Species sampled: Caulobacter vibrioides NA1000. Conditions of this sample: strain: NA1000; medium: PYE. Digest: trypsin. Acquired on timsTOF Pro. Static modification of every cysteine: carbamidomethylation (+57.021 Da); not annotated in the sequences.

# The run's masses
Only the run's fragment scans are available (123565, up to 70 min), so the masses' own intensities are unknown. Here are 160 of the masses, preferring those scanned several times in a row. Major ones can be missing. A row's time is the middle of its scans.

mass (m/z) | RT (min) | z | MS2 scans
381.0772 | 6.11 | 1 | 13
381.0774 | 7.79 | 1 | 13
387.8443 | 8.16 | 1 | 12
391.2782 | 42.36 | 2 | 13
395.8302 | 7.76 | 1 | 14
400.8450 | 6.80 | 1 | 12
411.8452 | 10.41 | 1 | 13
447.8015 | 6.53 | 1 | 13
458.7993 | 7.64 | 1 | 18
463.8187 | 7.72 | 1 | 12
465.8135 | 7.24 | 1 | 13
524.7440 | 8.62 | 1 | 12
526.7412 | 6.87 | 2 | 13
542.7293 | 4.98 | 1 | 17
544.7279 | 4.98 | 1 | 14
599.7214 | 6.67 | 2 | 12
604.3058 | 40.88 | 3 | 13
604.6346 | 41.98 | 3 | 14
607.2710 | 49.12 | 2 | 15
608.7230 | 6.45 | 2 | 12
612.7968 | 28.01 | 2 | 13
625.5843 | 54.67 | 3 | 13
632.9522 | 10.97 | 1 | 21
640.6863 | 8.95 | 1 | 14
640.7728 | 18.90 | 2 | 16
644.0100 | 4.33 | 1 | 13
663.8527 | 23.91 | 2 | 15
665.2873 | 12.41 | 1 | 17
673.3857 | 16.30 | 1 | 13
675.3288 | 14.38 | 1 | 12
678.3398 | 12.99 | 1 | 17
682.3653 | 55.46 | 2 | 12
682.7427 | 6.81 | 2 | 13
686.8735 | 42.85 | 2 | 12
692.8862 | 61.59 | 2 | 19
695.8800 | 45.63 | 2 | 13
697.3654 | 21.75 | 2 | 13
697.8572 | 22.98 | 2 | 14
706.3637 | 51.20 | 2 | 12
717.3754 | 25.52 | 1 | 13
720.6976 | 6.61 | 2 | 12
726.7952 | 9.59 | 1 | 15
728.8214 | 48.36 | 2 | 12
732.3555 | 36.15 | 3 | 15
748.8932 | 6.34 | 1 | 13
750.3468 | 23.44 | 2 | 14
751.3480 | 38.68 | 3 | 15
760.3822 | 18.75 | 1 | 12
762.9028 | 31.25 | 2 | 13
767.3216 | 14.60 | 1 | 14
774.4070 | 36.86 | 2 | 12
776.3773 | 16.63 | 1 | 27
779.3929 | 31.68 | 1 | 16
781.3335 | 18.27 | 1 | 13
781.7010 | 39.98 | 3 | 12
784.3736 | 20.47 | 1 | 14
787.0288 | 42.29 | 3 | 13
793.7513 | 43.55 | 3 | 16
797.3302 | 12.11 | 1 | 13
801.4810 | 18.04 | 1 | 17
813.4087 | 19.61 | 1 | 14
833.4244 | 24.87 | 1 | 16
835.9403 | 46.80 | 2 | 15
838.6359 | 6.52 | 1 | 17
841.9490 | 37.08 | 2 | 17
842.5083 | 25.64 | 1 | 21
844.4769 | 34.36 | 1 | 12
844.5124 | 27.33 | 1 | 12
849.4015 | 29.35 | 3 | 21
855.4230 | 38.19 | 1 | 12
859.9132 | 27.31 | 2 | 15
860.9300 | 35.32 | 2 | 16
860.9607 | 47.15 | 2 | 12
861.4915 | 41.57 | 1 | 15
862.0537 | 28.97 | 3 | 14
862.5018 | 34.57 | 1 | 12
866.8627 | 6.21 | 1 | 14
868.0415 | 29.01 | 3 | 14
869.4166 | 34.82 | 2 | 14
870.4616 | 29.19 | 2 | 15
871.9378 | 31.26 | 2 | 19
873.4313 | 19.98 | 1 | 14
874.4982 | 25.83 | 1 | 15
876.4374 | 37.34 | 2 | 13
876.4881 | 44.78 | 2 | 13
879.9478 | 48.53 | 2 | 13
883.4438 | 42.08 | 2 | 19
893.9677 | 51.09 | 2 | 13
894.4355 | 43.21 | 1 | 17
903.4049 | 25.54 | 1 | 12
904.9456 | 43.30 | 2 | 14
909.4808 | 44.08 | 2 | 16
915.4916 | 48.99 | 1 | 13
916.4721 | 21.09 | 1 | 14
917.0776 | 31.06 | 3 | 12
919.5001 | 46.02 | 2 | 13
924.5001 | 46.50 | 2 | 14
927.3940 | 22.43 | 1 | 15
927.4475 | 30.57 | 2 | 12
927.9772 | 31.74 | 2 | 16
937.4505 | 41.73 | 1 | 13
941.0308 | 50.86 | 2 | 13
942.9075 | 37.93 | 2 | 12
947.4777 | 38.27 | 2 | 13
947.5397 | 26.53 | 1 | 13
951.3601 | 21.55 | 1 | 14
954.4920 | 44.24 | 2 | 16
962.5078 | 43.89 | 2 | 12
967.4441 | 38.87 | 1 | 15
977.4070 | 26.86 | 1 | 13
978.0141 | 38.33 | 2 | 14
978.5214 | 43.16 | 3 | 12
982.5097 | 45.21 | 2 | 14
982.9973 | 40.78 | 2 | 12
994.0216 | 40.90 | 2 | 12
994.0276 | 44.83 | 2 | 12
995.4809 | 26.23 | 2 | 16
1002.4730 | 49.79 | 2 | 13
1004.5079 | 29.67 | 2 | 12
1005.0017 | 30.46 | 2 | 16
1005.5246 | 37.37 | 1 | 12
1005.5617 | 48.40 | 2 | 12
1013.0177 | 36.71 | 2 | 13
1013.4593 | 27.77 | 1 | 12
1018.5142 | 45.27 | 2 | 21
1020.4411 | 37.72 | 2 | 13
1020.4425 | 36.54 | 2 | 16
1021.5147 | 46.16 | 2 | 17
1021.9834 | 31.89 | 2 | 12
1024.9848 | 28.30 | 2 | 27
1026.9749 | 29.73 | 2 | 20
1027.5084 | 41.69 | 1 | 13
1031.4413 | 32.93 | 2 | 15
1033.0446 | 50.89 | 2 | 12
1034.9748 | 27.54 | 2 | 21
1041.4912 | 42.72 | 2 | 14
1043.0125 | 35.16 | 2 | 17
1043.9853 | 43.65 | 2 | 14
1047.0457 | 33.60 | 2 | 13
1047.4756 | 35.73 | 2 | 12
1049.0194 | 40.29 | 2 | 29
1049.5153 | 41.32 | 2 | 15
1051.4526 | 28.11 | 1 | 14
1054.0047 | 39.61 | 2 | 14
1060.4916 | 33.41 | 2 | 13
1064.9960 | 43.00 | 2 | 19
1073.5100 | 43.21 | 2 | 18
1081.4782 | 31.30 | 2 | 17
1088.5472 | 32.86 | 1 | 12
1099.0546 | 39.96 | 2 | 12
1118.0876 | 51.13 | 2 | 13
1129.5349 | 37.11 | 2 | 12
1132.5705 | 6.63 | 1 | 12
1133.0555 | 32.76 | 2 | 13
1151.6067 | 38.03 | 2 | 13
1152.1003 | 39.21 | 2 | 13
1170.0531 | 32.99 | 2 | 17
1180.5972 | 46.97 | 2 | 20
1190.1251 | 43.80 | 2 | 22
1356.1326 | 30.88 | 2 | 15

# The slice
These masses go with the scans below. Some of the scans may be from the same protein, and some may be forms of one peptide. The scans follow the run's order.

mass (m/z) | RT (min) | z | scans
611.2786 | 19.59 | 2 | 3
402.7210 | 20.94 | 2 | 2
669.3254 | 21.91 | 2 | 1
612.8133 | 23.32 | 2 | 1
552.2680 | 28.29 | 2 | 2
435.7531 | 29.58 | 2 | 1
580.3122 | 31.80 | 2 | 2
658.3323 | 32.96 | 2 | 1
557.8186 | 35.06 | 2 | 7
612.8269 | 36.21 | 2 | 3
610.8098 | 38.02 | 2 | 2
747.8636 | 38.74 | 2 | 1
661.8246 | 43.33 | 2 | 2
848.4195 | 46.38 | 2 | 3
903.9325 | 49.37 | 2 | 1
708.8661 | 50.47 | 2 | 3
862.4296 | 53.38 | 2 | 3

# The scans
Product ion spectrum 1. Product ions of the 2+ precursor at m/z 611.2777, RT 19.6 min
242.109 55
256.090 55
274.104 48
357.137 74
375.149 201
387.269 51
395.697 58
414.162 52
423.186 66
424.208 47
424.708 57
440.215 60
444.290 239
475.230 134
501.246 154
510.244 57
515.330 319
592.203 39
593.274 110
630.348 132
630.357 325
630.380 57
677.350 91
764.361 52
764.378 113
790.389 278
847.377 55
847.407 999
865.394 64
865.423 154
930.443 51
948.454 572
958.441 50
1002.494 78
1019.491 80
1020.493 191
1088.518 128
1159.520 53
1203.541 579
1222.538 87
Top candidate: DSATGCDAGIVR
Estimated confidence: near certain
Protein: Phosphoribosylformylglycinamidine synthase subunit PurL (purL, Q9A5F0)
Marked peaks:
m/z 256.090: b_3-H2O
m/z 274.104: b_3
m/z 357.137: b_4-H2O
m/z 375.149: b_4
m/z 387.269: y_3
m/z 395.697: y_7++
m/z 414.162: b_5-H2O
m/z 424.208: y_8++
m/z 444.290: y_4
m/z 501.246: y_10-H2O++
m/z 510.244: y_10++
m/z 515.330: y_5
m/z 592.203: b_6
m/z 630.357: y_6
m/z 790.389: y_7
m/z 847.407: y_8
m/z 930.443: y_9-H2O
m/z 948.454: y_9
m/z 1019.491: y_10
m/z 1088.518: y_11-H2O

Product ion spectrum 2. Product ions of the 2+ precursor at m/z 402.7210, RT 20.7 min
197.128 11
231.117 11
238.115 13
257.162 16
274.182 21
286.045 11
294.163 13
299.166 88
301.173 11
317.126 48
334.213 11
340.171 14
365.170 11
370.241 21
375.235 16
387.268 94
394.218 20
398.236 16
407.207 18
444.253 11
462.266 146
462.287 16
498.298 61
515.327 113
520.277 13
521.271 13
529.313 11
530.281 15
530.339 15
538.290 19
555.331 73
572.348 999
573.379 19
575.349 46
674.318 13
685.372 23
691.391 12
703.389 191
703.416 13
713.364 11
Top candidate: TMGQIVR
Estimated confidence: near certain
Protein: Phosphoribosylformylglycinamidine synthase subunit PurL (purL, Q9A5F0)
Marked peaks:
m/z 257.162: y_2-NH3
m/z 274.182: y_2
m/z 317.126: MGQ internal
m/z 370.241: y_3-NH3
m/z 387.268: y_3
m/z 398.236: GQIV internal
m/z 498.298: y_4-NH3
m/z 515.327: y_4
m/z 572.348: y_5
m/z 703.389: y_6

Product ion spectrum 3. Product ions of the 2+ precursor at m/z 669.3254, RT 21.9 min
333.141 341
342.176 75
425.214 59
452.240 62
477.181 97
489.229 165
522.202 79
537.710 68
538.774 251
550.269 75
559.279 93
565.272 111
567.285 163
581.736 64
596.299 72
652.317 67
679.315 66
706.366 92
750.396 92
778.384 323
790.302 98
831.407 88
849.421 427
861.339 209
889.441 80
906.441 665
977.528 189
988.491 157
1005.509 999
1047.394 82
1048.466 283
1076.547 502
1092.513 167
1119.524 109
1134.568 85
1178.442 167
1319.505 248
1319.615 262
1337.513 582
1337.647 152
Top candidate: EAGVHANVAGVAGGE
Estimated confidence: near certain
Protein: Phosphoribosylformylglycinamidine synthase subunit PurL (purL, Q9A5F0)
Marked peaks:
m/z 333.141: y_4
m/z 342.176: NVAG internal
m/z 425.214: b_9++
m/z 489.229: y_6
m/z 538.774: b_12++
m/z 565.272: b_6
m/z 567.285: b_13++
m/z 679.315: b_7
m/z 778.384: b_8
m/z 831.407: b_9-H2O
m/z 849.421: b_9
m/z 906.441: b_10
m/z 988.491: b_11-NH3
m/z 1005.509: b_11
m/z 1076.547: b_12
m/z 1337.647: parent

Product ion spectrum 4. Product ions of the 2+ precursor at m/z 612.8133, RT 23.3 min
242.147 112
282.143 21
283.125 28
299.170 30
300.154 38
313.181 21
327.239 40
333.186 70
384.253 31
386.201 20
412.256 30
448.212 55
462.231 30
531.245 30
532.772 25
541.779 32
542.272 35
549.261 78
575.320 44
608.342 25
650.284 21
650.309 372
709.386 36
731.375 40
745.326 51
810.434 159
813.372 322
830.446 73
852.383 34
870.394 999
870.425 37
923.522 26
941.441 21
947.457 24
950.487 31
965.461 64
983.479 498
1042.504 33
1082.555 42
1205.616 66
Top candidate: AAVIGYTTDTGR
Estimated confidence: near certain
Protein: Phosphoribosylformylglycinamidine synthase subunit PurL (purL, Q9A5F0)
Marked peaks:
m/z 242.147: b_3
m/z 333.186: y_3
m/z 412.256: b_5
m/z 448.212: y_4
m/z 531.245: y_5-H2O
m/z 532.772: y_10-H2O++
m/z 541.779: y_10++
m/z 549.261: y_5
m/z 575.320: b_6
m/z 650.309: y_6
m/z 813.372: y_7
m/z 852.383: y_8-H2O
m/z 870.394: y_8
m/z 965.461: y_9-H2O
m/z 983.479: y_9
m/z 1082.555: y_10

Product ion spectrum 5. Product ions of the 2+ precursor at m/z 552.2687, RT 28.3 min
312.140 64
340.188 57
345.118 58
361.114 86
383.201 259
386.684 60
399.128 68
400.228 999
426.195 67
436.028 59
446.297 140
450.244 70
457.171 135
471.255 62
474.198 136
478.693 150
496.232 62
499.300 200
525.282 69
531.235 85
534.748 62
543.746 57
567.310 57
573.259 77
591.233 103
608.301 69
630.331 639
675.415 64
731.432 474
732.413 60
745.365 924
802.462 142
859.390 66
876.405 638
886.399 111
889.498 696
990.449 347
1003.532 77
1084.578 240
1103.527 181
Top candidate: LNMDMVPQR
Estimated confidence: near certain
Protein: Phosphoribosylformylglycinamidine synthase subunit PurL (purL, Q9A5F0)
Marked peaks:
m/z 361.114: NMD internal
m/z 383.201: y_3-NH3
m/z 400.228: y_3
m/z 457.171: b_4-NH3
m/z 474.198: b_4
m/z 499.300: y_4
m/z 630.331: y_5
m/z 745.365: y_6
m/z 859.390: y_7-NH3
m/z 876.405: y_7
m/z 990.449: y_8
m/z 1103.527: parent

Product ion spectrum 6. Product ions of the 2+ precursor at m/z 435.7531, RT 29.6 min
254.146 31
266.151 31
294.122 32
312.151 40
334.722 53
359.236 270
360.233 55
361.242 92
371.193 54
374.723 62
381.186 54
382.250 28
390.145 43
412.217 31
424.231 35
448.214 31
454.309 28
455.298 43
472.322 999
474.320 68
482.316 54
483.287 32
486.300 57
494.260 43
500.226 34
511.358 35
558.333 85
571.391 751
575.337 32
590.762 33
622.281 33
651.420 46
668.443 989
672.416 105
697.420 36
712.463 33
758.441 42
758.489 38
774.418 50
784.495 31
Top candidate: SDPVLALR
Estimated confidence: near certain
Protein: Lipoprotein-releasing system ATP-binding protein LolD 2 (lolD2, Q9A6Z7)
Marked peaks:
m/z 312.151: DPV internal
m/z 334.722: y_6++
m/z 359.236: y_3
m/z 454.309: y_4-H2O
m/z 455.298: y_4-NH3
m/z 472.322: y_4
m/z 494.260: b_5-H2O
m/z 571.391: y_5
m/z 651.420: y_6-NH3
m/z 668.443: y_6

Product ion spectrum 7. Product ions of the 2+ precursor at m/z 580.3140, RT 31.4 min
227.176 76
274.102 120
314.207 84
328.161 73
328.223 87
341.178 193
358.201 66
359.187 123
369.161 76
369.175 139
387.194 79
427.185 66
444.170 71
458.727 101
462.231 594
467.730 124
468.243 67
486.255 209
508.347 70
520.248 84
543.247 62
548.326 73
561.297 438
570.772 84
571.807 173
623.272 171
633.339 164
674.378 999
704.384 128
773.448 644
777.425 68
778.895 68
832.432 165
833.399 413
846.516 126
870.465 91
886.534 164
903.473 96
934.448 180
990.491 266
Top candidate: GDTLVLVGETR
Estimated confidence: near certain
Protein: Phosphoribosylformylglycinamidine synthase subunit PurL (purL, Q9A5F0)
Marked peaks:
m/z 274.102: b_3
m/z 314.207: TLV internal
m/z 369.175: b_4-H2O
m/z 462.231: y_4
m/z 468.243: b_5-H2O
m/z 486.255: b_5
m/z 561.297: y_5
m/z 571.807: parent-NH3++
m/z 674.378: y_6
m/z 773.448: y_7
m/z 886.534: y_8

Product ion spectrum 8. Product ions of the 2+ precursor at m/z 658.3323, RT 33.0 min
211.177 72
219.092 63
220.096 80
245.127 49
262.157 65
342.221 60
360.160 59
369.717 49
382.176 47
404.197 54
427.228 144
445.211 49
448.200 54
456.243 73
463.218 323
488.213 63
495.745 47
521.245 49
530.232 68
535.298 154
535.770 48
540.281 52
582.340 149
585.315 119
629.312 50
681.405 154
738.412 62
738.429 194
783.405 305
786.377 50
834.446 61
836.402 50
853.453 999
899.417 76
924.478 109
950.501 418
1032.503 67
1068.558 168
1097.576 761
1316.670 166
Top candidate: RPTVQVGDPFAE
Estimated confidence: near certain
Protein: Phosphoribosylformylglycinamidine synthase subunit PurL (purL, Q9A5F0)
Marked peaks:
m/z 245.127: PF internal
m/z 369.717: b_7++
m/z 427.228: b_8++
m/z 445.211: y_4-H2O
m/z 463.218: y_4
m/z 540.281: b_10-H2O++
m/z 582.340: b_5
m/z 681.405: b_6
m/z 738.429: b_7
m/z 853.453: b_8
m/z 950.501: b_9
m/z 1097.576: b_10

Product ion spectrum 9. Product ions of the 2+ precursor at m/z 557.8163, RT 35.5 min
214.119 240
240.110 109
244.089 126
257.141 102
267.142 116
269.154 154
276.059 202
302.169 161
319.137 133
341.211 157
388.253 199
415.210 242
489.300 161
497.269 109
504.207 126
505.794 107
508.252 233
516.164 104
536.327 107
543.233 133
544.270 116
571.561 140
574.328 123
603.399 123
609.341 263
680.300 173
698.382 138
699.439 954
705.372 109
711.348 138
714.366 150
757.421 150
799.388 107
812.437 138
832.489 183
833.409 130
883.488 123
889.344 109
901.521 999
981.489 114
Top candidate: NVAMPLTIAGK
Estimated confidence: likely
Protein: Lipoprotein-releasing system ATP-binding protein LolD 2 (lolD2, Q9A6Z7), if the peptide is right
Marked peaks:
m/z 214.119: b_2
m/z 267.142: b_3-H2O
m/z 388.253: y_4
m/z 489.300: y_5
m/z 699.439: y_7
m/z 901.521: y_9

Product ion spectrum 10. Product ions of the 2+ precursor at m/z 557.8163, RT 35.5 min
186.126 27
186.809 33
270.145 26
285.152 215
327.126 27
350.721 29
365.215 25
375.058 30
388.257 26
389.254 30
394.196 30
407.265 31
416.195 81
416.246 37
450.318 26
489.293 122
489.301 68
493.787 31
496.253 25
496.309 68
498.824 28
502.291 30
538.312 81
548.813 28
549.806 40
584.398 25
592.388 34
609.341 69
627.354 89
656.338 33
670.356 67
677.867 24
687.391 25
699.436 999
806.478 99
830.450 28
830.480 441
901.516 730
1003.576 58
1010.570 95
Top candidate: NVAMPLTIAGK
Estimated confidence: near certain
Protein: Lipoprotein-releasing system ATP-binding protein LolD 2 (lolD2, Q9A6Z7)
Marked peaks:
m/z 186.126: a_2
m/z 285.152: b_3
m/z 388.257: y_4
m/z 416.195: b_4
m/z 489.301: y_5
m/z 496.309: PLTIA internal
m/z 548.813: parent-H2O++
m/z 699.436: y_7
m/z 830.480: y_8
m/z 901.516: y_9

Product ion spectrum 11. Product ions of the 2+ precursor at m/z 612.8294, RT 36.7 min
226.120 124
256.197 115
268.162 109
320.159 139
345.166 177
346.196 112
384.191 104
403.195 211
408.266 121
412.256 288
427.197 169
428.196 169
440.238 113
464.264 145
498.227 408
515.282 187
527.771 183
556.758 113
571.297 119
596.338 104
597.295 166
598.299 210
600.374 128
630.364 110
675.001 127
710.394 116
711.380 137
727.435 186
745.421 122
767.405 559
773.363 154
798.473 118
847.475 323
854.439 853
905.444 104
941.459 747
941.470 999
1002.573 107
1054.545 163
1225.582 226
Top candidate: GLISSGLVAGVHD
Estimated confidence: near certain
Protein: Phosphoribosylformylglycinamidine synthase subunit PurL (purL, Q9A5F0)
Marked peaks:
m/z 256.197: a_3
m/z 427.197: y_4
m/z 498.227: y_5
m/z 515.282: b_6
m/z 527.771: y_11++
m/z 597.295: y_6
m/z 710.394: y_7
m/z 727.435: b_8
m/z 767.405: y_8
m/z 798.473: b_9
m/z 854.439: y_9
m/z 941.470: y_10
m/z 1054.545: y_11

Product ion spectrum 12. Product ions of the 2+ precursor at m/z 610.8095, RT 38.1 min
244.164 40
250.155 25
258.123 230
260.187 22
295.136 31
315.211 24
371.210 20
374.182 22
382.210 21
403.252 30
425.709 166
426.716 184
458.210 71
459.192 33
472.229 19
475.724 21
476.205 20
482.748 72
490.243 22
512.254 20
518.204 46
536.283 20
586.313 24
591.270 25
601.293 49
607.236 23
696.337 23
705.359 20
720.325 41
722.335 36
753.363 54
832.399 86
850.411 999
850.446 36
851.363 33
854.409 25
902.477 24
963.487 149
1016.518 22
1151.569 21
Top candidate: AWLPGYMSAPK
Estimated confidence: near certain
Protein: Phosphoribosylformylglycinamidine synthase subunit PurL (purL, Q9A5F0)
Marked peaks:
m/z 244.164: y_2
m/z 258.123: b_2
m/z 371.210: b_3
m/z 425.709: y_8++
m/z 696.337: y_6
m/z 753.363: y_7
m/z 832.399: y_8-H2O
m/z 850.411: y_8
m/z 963.487: y_9

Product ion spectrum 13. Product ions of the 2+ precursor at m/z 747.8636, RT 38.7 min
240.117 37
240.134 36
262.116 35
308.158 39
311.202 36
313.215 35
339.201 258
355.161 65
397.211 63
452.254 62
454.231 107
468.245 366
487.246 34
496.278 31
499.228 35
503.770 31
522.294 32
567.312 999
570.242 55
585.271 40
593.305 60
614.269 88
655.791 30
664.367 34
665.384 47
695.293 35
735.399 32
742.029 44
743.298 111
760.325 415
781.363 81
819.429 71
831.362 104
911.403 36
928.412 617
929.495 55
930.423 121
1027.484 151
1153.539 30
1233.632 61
Top candidate: LDPAAVPAPTNWNE
Estimated confidence: very likely
Protein: Phosphoribosylformylglycinamidine synthase subunit PurL (purL, Q9A5F0)
Marked peaks:
m/z 240.134: PAA internal
m/z 308.158: b_3-H2O
m/z 339.201: PAAV internal
m/z 355.161: DPAA internal
m/z 397.211: b_4
m/z 468.245: b_5
m/z 499.228: PTNW internal
m/z 567.312: b_6
m/z 664.367: b_7
m/z 735.399: b_8
m/z 743.298: y_6-NH3
m/z 760.325: y_6
m/z 831.362: y_7
m/z 928.412: y_8
m/z 1027.484: y_9
m/z 1233.632: b_12

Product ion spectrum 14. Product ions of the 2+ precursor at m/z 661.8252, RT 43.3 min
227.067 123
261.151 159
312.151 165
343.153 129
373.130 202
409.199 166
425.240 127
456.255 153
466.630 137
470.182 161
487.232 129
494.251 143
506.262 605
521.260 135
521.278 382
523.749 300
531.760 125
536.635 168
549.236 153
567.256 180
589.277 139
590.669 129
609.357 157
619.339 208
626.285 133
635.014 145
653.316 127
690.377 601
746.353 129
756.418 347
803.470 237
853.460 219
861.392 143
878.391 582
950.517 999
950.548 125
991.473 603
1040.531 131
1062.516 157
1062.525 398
Top candidate: EDGAPPPVDLALE
Estimated confidence: near certain
Protein: Phosphoribosylformylglycinamidine synthase subunit PurL (purL, Q9A5F0)
Marked peaks:
m/z 227.067: b_2-H2O
m/z 373.130: b_4
m/z 425.240: PVDL internal
m/z 470.182: b_5
m/z 506.262: PPPVD internal
m/z 549.236: b_6-H2O
m/z 609.357: PVDLAL internal
m/z 653.316: parent-NH3++
m/z 756.418: y_7
m/z 853.460: y_8
m/z 878.391: b_9
m/z 950.517: y_9
m/z 991.473: b_10
m/z 1062.516: b_11

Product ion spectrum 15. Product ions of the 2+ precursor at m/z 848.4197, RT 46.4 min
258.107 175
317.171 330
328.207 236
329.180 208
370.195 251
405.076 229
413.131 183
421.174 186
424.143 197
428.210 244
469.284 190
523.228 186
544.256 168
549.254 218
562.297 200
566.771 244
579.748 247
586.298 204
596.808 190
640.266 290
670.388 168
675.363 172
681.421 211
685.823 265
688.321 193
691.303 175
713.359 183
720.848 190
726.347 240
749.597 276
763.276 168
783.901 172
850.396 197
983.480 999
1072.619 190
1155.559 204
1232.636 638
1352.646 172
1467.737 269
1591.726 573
Relative to scan 4, this peptide measures about 471.21 Da heavier. Shared peaks include that scan's y_5 and y_9. Shifted by that mass: that scan's b_3 to 713.359 (b_7 here).
Top candidate: WGLDAAVIGYTTDTGR
Estimated confidence: toss-up
Protein: Phosphoribosylformylglycinamidine synthase subunit PurL (purL, Q9A5F0), if the peptide is right
Marked peaks:
m/z 549.254: y_5
m/z 713.359: b_7
m/z 983.480: y_9

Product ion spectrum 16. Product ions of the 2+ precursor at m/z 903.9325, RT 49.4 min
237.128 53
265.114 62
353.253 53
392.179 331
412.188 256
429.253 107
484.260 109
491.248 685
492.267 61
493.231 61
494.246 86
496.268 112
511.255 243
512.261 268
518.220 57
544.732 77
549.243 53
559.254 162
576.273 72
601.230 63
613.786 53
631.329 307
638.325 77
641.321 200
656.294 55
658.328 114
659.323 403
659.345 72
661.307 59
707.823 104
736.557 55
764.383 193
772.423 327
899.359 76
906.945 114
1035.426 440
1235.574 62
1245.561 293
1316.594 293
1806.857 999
Top candidate: HHGETVCDVPLAPLFD
Estimated confidence: likely
Protein: Phosphoribosylformylglycinamidine synthase subunit PurL (purL, Q9A5F0), if the peptide is right
Marked peaks:
m/z 491.248: y_4
m/z 518.220: b_9++
m/z 661.307: b_6
m/z 772.423: y_7
m/z 1035.426: b_9
m/z 1245.561: b_11
m/z 1316.594: b_12

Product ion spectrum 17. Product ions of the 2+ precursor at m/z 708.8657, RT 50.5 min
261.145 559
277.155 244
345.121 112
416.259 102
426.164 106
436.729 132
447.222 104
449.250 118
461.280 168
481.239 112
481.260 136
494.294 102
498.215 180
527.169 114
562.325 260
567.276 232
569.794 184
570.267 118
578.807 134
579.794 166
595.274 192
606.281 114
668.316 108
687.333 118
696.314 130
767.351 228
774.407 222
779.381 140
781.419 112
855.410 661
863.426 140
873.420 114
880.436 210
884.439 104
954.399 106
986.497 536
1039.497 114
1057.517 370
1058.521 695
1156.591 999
Top candidate: YLIATPDPDAVLE
Estimated confidence: near certain
Protein: Phosphoribosylformylglycinamidine synthase subunit PurL (purL, Q9A5F0)
Marked peaks:
m/z 261.145: y_2
m/z 277.155: b_2
m/z 461.280: b_4
m/z 562.325: b_5
m/z 595.274: PDPDAV internal
m/z 774.407: b_7
m/z 855.410: y_8
m/z 986.497: b_9
m/z 1057.517: b_10
m/z 1156.591: b_11

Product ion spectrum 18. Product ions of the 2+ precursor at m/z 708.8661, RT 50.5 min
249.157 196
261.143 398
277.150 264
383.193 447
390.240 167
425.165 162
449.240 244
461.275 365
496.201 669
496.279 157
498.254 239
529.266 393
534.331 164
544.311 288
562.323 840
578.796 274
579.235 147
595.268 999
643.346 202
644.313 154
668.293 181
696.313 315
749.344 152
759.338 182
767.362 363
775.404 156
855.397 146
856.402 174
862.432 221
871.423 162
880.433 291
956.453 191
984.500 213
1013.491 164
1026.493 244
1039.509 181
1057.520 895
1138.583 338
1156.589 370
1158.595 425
Same precursor as scan 17 and at about the same time. The peaks in common include that scan's b_2, b_4, b_5, b_10, b_11, y_2 and y_8.
Top candidate: YLIATPDPDAVLE
Estimated confidence: near certain
Protein: Phosphoribosylformylglycinamidine synthase subunit PurL (purL, Q9A5F0)
Marked peaks:
m/z 249.157: a_2
m/z 261.143: y_2
m/z 277.150: b_2
m/z 383.193: PDAV internal
m/z 390.240: b_3
m/z 425.165: PDPD internal
m/z 461.275: b_4
m/z 496.201: PDPDA internal
m/z 496.279: PDAVL internal
m/z 534.331: a_5
m/z 544.311: b_5-H2O
m/z 562.323: b_5
m/z 595.268: PDPDAV internal
m/z 855.397: y_8
m/z 956.453: y_9
m/z 1039.509: b_10-H2O
m/z 1057.520: b_10
m/z 1138.583: b_11-H2O
m/z 1156.589: b_11

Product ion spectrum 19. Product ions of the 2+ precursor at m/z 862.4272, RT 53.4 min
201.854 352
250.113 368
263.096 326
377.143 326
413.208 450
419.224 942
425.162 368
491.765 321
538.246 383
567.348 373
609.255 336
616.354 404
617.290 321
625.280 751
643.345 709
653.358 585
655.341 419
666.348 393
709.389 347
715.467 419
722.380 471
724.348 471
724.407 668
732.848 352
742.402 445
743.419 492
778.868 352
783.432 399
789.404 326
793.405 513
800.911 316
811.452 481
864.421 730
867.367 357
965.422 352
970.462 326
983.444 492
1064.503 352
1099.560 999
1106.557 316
Top candidate: ALDFPVVSGNVSLYNE
Estimated confidence: likely
Protein: Phosphoribosylformylglycinamidine synthase subunit PurL (purL, Q9A5F0), if the peptide is right
Marked peaks:
m/z 425.162: y_3
m/z 538.246: y_4
m/z 625.280: y_5
m/z 643.345: b_6
m/z 724.348: y_6
m/z 724.407: b_7-H2O
m/z 742.402: b_7
m/z 965.422: y_9-NH3
m/z 1064.503: y_10-NH3
m/z 1099.560: b_11

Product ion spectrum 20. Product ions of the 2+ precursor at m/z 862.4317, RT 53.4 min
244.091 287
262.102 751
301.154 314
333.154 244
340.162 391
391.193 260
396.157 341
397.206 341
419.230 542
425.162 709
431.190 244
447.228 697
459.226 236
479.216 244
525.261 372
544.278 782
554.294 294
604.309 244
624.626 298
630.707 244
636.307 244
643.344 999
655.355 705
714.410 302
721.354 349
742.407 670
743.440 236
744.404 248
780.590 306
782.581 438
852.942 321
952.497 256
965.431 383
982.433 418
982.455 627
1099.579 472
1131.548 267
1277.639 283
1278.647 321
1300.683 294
Top candidate: ALDFPVVSGNVSLYNE
Estimated confidence: very likely
Protein: Phosphoribosylformylglycinamidine synthase subunit PurL (purL, Q9A5F0)
Marked peaks:
m/z 244.091: y_2-H2O
m/z 262.102: y_2
m/z 419.230: a_4
m/z 425.162: y_3
m/z 447.228: b_4
m/z 459.226: DFPV internal
m/z 544.278: b_5
m/z 554.294: PVVSGN internal
m/z 643.344: b_6
m/z 742.407: b_7
m/z 965.431: y_9-NH3
m/z 982.455: y_9
m/z 1099.579: b_11
m/z 1277.639: y_12
m/z 1278.647: y_12 M+1

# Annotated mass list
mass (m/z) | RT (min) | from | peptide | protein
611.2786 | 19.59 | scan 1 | DSATGCDAGIVR | purL
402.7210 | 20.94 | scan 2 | TMGQIVR | purL
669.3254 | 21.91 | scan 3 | EAGVHANVAGVAGGE | purL
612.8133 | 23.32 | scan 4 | AAVIGYTTDTGR | purL
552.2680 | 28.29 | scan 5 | LNMDMVPQR | purL
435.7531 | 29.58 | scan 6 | SDPVLALR | lolD2
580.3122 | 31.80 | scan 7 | GDTLVLVGETR | purL
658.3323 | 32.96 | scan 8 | RPTVQVGDPFAE | purL
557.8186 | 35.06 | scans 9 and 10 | NVAMPLTIAGK | lolD2
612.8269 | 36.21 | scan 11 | GLISSGLVAGVHD | purL
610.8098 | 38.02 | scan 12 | AWLPGYMSAPK | purL
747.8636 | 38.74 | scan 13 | LDPAAVPAPTNWNE | purL
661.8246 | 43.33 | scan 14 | EDGAPPPVDLALE | purL
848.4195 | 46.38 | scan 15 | WGLDAAVIGYTTDTGR (uncertain) | purL, if the peptide is right
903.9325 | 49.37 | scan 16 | HHGETVCDVPLAPLFD (uncertain) | purL, if the peptide is right
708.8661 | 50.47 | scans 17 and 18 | YLIATPDPDAVLE | purL
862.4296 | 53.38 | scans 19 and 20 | ALDFPVVSGNVSLYNE | purL

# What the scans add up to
- Scans 1, 2, 3, 4, 5, 7, 8, 11, 12, 13, 14, 17, 18 and 20: 13 peptides of Phosphoribosylformylglycinamidine synthase subunit PurL (purL, Q9A5F0). These scans cover residues 239-250, 294-302, 343-354, 392-405, 437-448, 510-516, 527-542, 575-585, 601-613, 622-634, 677-689, 693-707 and 728-738 of its 739 residues. Scans 15, 16 and 19 may belong here too.
- Scans 6 and 10: 2 peptides of Lipoprotein-releasing system ATP-binding protein LolD 2 (lolD2, Q9A6Z7). These scans cover residues 2-9 and 107-117 of its 228 residues. Scan 9 may belong here too.